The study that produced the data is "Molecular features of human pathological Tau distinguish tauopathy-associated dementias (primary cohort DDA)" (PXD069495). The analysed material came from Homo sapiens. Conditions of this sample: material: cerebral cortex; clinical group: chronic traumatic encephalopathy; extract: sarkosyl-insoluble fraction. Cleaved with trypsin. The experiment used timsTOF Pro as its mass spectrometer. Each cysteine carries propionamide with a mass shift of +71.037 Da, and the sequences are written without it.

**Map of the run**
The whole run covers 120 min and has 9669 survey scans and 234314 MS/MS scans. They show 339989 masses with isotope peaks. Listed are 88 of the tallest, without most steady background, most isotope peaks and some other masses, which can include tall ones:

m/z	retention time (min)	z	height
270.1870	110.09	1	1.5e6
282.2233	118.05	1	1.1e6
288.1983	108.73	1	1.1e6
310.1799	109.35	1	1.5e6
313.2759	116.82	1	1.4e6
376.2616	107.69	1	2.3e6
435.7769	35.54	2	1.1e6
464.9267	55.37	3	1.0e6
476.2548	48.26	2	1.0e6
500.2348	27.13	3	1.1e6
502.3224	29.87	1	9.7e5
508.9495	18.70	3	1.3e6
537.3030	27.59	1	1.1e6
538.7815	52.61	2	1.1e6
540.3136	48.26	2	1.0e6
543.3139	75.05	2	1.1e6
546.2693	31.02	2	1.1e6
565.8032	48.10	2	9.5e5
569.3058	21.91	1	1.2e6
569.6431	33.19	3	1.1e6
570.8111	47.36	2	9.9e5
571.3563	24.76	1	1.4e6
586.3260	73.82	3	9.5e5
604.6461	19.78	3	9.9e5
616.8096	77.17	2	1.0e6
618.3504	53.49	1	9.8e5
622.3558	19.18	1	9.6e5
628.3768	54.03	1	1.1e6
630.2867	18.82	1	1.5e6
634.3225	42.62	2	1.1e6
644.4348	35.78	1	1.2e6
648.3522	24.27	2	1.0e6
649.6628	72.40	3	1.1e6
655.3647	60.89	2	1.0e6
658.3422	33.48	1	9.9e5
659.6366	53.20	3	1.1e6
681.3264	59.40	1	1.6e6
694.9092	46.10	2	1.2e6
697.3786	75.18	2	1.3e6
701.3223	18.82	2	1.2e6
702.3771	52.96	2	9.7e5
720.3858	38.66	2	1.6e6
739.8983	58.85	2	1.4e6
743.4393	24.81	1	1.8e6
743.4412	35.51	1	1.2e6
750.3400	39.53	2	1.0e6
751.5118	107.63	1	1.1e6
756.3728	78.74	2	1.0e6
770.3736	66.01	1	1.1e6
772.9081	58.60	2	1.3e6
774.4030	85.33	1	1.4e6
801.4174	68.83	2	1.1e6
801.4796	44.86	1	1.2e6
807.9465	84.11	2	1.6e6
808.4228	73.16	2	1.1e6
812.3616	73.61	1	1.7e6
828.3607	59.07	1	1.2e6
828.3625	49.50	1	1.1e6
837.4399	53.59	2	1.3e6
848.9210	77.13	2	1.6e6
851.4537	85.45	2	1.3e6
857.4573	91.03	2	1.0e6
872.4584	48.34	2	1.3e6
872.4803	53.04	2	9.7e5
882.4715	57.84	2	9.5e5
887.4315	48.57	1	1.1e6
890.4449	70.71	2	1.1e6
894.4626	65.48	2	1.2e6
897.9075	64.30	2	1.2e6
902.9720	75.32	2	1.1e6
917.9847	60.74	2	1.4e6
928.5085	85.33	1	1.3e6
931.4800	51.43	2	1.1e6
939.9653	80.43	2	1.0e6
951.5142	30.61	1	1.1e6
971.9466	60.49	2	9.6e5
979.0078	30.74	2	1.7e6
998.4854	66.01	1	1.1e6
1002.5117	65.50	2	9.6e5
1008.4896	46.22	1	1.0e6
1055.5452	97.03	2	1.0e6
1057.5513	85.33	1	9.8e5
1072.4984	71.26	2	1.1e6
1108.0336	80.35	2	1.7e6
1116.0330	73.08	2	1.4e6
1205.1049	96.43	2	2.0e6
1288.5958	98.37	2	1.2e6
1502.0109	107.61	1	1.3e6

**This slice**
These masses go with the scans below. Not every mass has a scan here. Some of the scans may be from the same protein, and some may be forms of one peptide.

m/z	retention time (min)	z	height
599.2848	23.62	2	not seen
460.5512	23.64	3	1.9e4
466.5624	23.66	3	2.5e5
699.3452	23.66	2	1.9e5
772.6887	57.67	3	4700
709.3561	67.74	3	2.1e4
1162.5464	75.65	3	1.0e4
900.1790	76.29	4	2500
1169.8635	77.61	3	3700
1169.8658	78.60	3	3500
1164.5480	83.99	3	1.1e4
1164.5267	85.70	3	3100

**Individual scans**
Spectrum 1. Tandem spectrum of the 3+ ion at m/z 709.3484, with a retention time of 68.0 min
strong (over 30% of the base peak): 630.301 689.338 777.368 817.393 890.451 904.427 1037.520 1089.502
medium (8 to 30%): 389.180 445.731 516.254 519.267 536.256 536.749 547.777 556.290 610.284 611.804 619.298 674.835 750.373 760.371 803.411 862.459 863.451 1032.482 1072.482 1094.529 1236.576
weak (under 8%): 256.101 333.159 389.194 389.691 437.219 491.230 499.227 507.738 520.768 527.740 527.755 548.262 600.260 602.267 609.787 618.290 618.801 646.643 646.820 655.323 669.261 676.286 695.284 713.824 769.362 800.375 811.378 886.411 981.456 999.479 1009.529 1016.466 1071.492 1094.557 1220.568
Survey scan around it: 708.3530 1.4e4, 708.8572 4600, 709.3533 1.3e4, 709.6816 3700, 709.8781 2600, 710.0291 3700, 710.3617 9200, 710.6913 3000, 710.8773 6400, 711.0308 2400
Peak identities: 689.338 y6+, 760.371 y7+ +A, 817.393 y8+ +G, 904.427 y9+ +S, 1032.482 y10+ +Q, 1089.502 y11+ +G, 1236.576 y12+ +F, 618.801 y12++, 516.254 b4+, 630.301 b5+ +N, 777.368 b6+ +F, 389.194 b6++, 890.451 b7+ +I, 445.731 b7++, 1037.520 b8+ +F, 519.267 b8++, 1094.529 b9+ +G, 547.777 b9++, 611.804 b10++ +Q, 655.323 b11++ +S, 800.375 y8-NH3+, 886.411 y9-H2O+, 507.738 y10-H2O++, 1071.492 y11-H2O+, 1072.482 y11-NH3+, 536.256 y11-H2O++, 536.749 y11-NH3++, 609.787 y12-H2O++, 610.284 y12-NH3++, 499.227 b4-NH3+, 437.219 b7-NH3++, 674.835 b12-H2O++, 981.456 b18-H2O++, 862.459 a7+, 1009.529 a8+, 619.298 y12++ isotope
First choice: FRPDNFIFGQSGAGNNWAK
Assignment confidence: confident, 99%
Other possibilities: none found

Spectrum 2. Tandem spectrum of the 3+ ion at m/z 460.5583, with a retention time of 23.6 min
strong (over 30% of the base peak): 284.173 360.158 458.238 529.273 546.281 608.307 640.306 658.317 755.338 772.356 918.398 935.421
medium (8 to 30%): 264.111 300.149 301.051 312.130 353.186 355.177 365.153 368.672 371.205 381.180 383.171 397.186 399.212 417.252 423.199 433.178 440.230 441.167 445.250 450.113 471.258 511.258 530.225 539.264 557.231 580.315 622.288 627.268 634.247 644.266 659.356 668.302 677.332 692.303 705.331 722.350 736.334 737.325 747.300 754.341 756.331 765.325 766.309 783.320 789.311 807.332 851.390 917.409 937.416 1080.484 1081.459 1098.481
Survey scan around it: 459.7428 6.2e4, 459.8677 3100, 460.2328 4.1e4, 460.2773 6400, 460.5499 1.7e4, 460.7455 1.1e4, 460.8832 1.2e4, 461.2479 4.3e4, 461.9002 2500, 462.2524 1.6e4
Peak identities: 284.173 y2+ +HK, 371.205 y3+ +S, 458.238 y4+ +S, 529.273 y5+ +A, 658.317 y6+ +E, 772.356 y7+ +N, 935.421 y8+ +Y, 1098.481 y9+ +Y, 445.250 b4+, 608.307 b5+ +Y, 722.350 b6+ +N, 851.390 b7+ +E, 440.230 y4-H2O+, 511.258 y5-H2O+, 640.306 y6-H2O+, 754.341 y7-H2O+, 755.338 y7-NH3+, 917.409 y8-H2O+, 918.398 y8-NH3+, 1080.484 y9-H2O+, 1081.459 y9-NH3+, 705.331 b6-NH3+, 417.252 a4+, 580.315 a5+, 312.130 internal-SSH
First choice: IS[Dehydrated]VYYNEASSHK
Assignment confidence: probable, 85%
Other possibilities: none found

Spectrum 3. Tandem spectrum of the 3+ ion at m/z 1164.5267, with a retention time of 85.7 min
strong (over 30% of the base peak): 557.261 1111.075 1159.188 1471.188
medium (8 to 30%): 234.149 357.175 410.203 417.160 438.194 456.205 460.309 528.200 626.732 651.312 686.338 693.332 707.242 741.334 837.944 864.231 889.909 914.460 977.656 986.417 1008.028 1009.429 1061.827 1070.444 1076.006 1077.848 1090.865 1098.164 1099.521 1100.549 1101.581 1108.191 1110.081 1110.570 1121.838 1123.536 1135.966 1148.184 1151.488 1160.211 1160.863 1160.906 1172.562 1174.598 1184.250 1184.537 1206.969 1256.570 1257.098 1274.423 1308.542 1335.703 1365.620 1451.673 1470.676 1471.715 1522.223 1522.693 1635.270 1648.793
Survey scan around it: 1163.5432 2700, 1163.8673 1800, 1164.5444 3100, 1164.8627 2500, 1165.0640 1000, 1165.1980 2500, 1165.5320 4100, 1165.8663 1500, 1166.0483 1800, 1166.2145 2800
Peak identities: 234.149 y2+ +SK, 460.309 y4+ +LI, 1335.703 y15+, 1008.028 y21++, 1110.081 y23++ +GF, 1135.966 b19++, 1101.581 y23-NH3++, 1070.444 b17-NH3++
First choice: ECENCDCLQGFQLTHSLGGGTGSGMGTLLISK plus a sodium ion in place of a proton (+21.982 Da), site not determined
Assignment confidence: possible, 40%
Other possibilities: none found

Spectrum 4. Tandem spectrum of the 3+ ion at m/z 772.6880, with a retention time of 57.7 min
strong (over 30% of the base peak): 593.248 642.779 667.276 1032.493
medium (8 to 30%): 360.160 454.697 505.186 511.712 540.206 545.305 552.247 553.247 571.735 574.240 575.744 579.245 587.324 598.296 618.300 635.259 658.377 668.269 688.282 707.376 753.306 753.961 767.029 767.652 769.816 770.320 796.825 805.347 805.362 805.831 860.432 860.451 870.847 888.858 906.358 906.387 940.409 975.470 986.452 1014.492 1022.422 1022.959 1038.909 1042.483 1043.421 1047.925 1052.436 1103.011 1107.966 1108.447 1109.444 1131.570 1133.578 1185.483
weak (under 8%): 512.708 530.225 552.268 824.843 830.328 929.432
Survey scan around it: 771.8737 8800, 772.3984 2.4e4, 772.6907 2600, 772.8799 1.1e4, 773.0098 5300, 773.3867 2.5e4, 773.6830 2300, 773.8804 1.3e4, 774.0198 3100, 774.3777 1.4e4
Peak identities: 545.305 y4+, 658.377 y5+ +L, 860.451 y7+ +SD, 975.470 y8+ +D, 1032.493 y9+ +G, 1131.570 y10+ +V, 552.247 b5+, 667.276 b6+ +D, 454.697 b9++ +PSG, 1022.422 b10+ +N, 511.712 b10++, 1185.483 b11+ +Y, 593.248 b11++, 642.779 b12++ +V, 1014.492 y9-H2O+
First choice: DEHGIDPSGNYVGDSDLQLER
Assignment confidence: confident, 99%
Other possibilities: none found

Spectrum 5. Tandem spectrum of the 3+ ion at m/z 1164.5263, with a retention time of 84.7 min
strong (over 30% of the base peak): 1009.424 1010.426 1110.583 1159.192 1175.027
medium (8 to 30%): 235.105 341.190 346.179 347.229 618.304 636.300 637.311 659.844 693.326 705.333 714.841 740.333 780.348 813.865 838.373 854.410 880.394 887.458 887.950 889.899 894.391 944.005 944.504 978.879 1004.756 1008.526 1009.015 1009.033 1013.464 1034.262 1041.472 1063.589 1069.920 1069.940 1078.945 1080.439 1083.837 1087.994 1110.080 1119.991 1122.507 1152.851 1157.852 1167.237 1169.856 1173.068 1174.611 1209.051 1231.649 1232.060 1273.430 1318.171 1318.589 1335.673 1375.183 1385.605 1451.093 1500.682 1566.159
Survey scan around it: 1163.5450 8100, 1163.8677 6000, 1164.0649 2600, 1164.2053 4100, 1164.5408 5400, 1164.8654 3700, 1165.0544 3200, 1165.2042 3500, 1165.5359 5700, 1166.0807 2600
Peak identities: 347.229 y3+ +ISK, 1063.589 y11+, 1335.673 y15+, 887.458 y19++, 944.005 y20++ +L, 1110.080 y23++ +GFQ, 1375.183 y27++, 1273.430 b9+, 978.879 b15++, 1078.945 b17++ +SL, 659.844 y15-NH3++, 1069.940 b17-H2O++, 1451.093 b27-H2O++, 944.504 y20++ isotope
First choice: ECENCDCLQGFQLTHSLGGGTGSGMGTLLISK + a sodium ion in place of a proton (+21.982 Da) (site open)
Assignment confidence: possible, 40%
Other possibilities: none found

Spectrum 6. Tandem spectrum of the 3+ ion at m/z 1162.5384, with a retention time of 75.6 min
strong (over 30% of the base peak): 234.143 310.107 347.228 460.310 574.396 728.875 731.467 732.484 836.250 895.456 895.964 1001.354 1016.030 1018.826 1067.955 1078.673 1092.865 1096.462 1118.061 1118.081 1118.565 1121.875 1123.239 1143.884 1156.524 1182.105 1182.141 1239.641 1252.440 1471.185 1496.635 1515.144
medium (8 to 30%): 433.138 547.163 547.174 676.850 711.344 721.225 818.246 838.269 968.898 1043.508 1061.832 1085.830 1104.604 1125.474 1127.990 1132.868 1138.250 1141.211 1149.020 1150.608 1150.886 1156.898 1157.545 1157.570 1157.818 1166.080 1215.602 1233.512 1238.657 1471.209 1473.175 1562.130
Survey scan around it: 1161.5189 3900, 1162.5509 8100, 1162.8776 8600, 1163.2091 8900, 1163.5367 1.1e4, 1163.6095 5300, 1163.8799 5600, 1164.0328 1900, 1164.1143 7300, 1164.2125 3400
Peak identities: 234.143 y2+ +SK, 347.228 y3+ +I, 460.310 y4+ +L, 731.467 y7+ +GTL, 895.456 y19++, 1016.030 y21++ +QL, 1118.081 y23++ +GF, 1182.105 y24++ +Q, 1238.657 y25++ +L, 433.138 b3+ +ECE, 547.174 b4+ +N, 721.225 b5+ +C, 836.250 b6+ +D, 1067.955 b17++, 1096.462 b18++ +G, 818.246 b6-H2O+, 1156.524 precursor-H2O+++, 895.964 y19++ isotope
First choice: ECENCDCLQGFQLTHSLGGGTGSGM[Oxidation]GTLLISK
Assignment confidence: probable, 90%
Other possibilities: none found

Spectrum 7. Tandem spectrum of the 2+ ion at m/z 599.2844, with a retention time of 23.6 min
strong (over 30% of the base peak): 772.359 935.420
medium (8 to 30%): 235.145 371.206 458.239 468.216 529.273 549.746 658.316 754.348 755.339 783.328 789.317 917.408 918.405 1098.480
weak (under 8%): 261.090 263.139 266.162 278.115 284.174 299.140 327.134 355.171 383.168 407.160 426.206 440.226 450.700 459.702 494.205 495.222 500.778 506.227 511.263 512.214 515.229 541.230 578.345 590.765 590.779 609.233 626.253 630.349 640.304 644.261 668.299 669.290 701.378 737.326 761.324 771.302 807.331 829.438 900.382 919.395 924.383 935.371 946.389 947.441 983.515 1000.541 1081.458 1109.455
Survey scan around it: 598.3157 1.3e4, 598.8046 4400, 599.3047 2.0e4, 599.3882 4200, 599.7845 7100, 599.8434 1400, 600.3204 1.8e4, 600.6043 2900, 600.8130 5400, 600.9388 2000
Against scan 2, the neutral mass is about 182.10 Da lighter. Shared peaks include scan 2's y2+, y3+, y4+, y5+, y6+, y7+, y8+ and y9+. Moved by the same mass: that scan's b5+ to 426.206 (b3+ here), b7+ to 669.290 (b5+ here).
Peak identities: 284.174 y2+ +HK, 371.206 y3+ +S, 458.239 y4+ +S, 529.273 y5+ +A, 658.316 y6+ +E, 772.359 y7+ +N, 935.420 y8+ +Y, 468.216 y8++, 1098.480 y9+ +Y, 549.746 y9++, 263.139 b2+ +VY, 426.206 b3+ +Y, 669.290 b5+ +NE, 266.162 y2-H2O+, 440.226 y4-H2O+, 511.263 y5-H2O+, 640.304 y6-H2O+, 754.348 y7-H2O+, 755.339 y7-NH3+, 917.408 y8-H2O+, 918.405 y8-NH3+, 459.702 y8-NH3++, 1081.458 y9-NH3+, 541.230 y9-NH3++, 235.145 a2+, 590.765 precursor-NH3++, 278.115 internal-YN, 299.140 internal-YY-CO, 327.134 internal-YY, 383.168 internal-ASSH
First choice: VYYNEASSHK
Assignment confidence: confident, 99%
Other possibilities: none found

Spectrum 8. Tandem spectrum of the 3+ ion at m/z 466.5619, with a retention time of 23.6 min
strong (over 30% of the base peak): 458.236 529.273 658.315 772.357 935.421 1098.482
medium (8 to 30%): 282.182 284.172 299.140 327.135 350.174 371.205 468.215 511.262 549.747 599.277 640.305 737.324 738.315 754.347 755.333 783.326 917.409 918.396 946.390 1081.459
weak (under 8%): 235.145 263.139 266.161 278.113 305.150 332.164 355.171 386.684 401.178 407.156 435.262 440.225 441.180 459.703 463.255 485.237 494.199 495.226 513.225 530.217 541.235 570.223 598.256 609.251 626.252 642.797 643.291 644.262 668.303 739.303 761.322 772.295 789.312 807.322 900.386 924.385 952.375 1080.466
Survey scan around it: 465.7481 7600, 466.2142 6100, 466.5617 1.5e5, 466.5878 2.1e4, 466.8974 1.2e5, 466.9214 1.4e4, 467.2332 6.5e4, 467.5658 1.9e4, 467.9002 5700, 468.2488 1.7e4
Compared with scan 2, this peptide measures about 18.01 Da heavier. Shared peaks include that scan's y2+, y3+, y4+, y5+, y6+, y7+, y8+ and y9+. Moved by the same mass: scan 2's b4+ to 463.255.
Peak identities: 284.172 y2+ +HK, 371.205 y3+ +S, 458.236 y4+ +S, 529.273 y5+ +A, 658.315 y6+ +E, 772.357 y7+ +N, 386.684 y7++, 935.421 y8+ +Y, 468.215 y8++, 1098.482 y9+ +Y, 549.747 y9++, 599.277 y10++ +V, 642.797 y11++ +S, 463.255 b4+, 266.161 y2-H2O+, 440.225 y4-H2O+, 511.262 y5-H2O+, 640.305 y6-H2O+, 754.347 y7-H2O+, 755.333 y7-NH3+, 917.409 y8-H2O+, 918.396 y8-NH3+, 459.703 y8-NH3++, 1080.466 y9-H2O+, 1081.459 y9-NH3+, 541.235 y9-NH3++, 282.182 b3-H2O+, 435.262 a4+, 235.145 internal-VY-CO, 263.139 internal-VY, 278.113 internal-YN, 299.140 internal-YY-CO, 327.135 internal-YY, 350.174 internal-SVY, 407.156 internal-YNE, 441.180 internal-YYN, 570.223 internal-YYNE
First choice: ISVYYNEASSHK
Assignment confidence: confident, 99%
Other possibilities: none found

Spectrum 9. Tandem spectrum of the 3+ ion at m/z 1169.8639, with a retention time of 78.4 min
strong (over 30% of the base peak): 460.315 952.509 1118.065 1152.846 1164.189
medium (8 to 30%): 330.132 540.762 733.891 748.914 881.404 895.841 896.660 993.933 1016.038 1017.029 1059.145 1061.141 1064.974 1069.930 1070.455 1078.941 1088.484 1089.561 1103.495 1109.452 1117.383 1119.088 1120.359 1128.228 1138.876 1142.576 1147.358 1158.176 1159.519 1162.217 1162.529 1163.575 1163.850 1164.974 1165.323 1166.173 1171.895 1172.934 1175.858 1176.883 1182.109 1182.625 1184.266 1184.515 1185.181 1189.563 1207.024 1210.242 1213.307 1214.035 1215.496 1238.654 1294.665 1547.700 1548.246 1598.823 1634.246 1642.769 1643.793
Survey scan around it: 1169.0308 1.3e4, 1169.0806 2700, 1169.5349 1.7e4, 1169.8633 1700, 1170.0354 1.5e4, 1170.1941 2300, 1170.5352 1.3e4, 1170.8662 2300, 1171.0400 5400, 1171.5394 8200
Peak identities: 460.315 y4+, 1294.665 y14+, 1016.038 y21++, 1089.561 y22++ +F, 1118.065 y23++ +G, 1182.109 y24++ +Q, 1238.654 y25++ +L, 1078.941 b17++, 1163.575 y12-NH3+, 1069.930 b17-H2O++, 1163.850 precursor-H2O+++, 1164.189 precursor-NH3+++
First choice: ECENCDCLQGFQLTHSLGGGTGSGM[Oxidation]GTLLISK and a sodium ion in place of a proton (+21.982 Da), position not fixed by the fragments
Assignment confidence: possible, 40%
Other possibilities: none found

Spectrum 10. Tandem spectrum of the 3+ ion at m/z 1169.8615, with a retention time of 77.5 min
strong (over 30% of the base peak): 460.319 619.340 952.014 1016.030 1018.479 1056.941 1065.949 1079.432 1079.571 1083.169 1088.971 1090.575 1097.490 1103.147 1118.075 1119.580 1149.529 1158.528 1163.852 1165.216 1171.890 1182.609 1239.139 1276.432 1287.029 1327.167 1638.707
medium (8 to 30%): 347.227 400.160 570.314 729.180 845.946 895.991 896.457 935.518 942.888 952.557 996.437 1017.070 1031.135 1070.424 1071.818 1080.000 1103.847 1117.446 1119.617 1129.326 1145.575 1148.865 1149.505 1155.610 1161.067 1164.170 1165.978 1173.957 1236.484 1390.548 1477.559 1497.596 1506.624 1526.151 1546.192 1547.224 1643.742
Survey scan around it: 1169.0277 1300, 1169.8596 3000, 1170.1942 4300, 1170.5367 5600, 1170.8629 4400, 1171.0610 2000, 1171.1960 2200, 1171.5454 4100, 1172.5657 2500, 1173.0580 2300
Peak identities: 347.227 y3+ +ISK, 460.319 y4+ +L, 935.518 y9+, 1079.571 y11+ +GS, 952.014 y20++, 1016.030 y21++ +Q, 1118.075 y23++ +GF, 1287.029 b23++, 1070.424 b17-NH3++, 1163.852 precursor-H2O+++, 1164.170 precursor-NH3+++
First choice: ECENCDCLQGFQLTHSLGGGTGSGM[Oxidation]GTLLISK with a sodium ion in place of a proton (+21.982 Da); the site is not settled
Assignment confidence: possible, 40%
Other possibilities: none found

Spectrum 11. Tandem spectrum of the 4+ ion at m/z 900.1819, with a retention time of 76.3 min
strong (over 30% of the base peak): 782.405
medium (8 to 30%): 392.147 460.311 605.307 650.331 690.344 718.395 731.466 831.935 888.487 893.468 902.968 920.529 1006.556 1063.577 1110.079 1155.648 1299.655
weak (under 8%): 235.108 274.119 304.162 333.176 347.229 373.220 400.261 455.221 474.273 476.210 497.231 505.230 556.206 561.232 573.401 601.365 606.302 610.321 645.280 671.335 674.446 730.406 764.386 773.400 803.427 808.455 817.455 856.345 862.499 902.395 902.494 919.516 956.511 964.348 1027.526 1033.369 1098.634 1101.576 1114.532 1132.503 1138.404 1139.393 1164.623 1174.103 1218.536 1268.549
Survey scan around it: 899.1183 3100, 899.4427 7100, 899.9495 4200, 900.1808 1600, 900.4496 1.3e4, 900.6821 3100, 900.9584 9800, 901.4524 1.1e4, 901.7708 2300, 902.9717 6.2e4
Against scan 6, this peptide measures about 112.11 Da heavier. The peaks in common include that scan's y3+, y4+ and y7+.
Peak identities: 347.229 y3+ +ISK, 460.311 y4+ +L, 573.401 y5+ +L, 674.446 y6+ +T, 731.466 y7+ +G, 862.499 y8+ +M, 919.516 y9+ +G, 1006.556 y10+ +S, 1063.577 y11+ +G, 1164.623 y12+ +T, 1110.079 y23++, 1174.103 y24++ +Q, 561.232 b4+, 964.348 b7+ +NCD, 1138.404 b8+ +C, 856.345 b13++, 902.494 y9-NH3+, 1101.576 y23-NH3++
First choice: KECENCDCLQGFQLTHSLGGGTGSGMGTLLISK
Assignment confidence: confident, 99%
Other possibilities: none found
Likely also present: SLEEGEGPIAVIMTPTR, charge 2, m/z 900.47; its peaks: 373.220 y3+, 605.307 y5+, 718.395 y6+, 817.455 y7+, 1098.634 y10+, 1155.648 y11+

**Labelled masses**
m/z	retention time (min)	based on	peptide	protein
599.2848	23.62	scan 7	VYYNEASSHK	TUBB3
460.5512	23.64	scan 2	IS[Dehydrated]VYYNEASSHK	TUBB3
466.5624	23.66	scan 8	ISVYYNEASSHK	TUBB3
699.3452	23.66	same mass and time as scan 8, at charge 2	ISVYYNEASSHK	TUBB3
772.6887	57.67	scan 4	DEHGIDPSGNYVGDSDLQLER	TUBB3
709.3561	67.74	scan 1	FRPDNFIFGQSGAGNNWAK	TUBB3
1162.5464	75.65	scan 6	ECENCDCLQGFQLTHSLGGGTGSGM[Oxidation]GTLLISK	TUBB3
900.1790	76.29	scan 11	KECENCDCLQGFQLTHSLGGGTGSGMGTLLISK	TUBB3
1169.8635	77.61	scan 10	ECENCDCLQGFQLTHSLGGGTGSGM[Oxidation]GTLLISK plus a sodium ion in place of a proton (+21.982 Da), site not determined (only a guess)	TUBB3, if the peptide is right
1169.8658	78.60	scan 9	ECENCDCLQGFQLTHSLGGGTGSGM[Oxidation]GTLLISK plus a sodium ion in place of a proton (+21.982 Da), site not determined (only a guess)	TUBB3, if the peptide is right
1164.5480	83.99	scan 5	ECENCDCLQGFQLTHSLGGGTGSGMGTLLISK with a sodium ion in place of a proton (+21.982 Da) (unlocalised) (only a guess)	TUBB3, if the peptide is right
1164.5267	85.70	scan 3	ECENCDCLQGFQLTHSLGGGTGSGMGTLLISK, carrying a sodium ion in place of a proton (+21.982 Da) at an undetermined site (only a guess)	TUBB3, if the peptide is right

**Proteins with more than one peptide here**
- Scans 1, 2, 4, 6, 7, 8 and 11: 6 peptides of Tubulin beta-3 chain (TUBB3, Q13509). These scans cover residues 26-58, 85-103 and 122-154 of its 450 residues. Scans 3, 5, 9 and 10 may belong here too.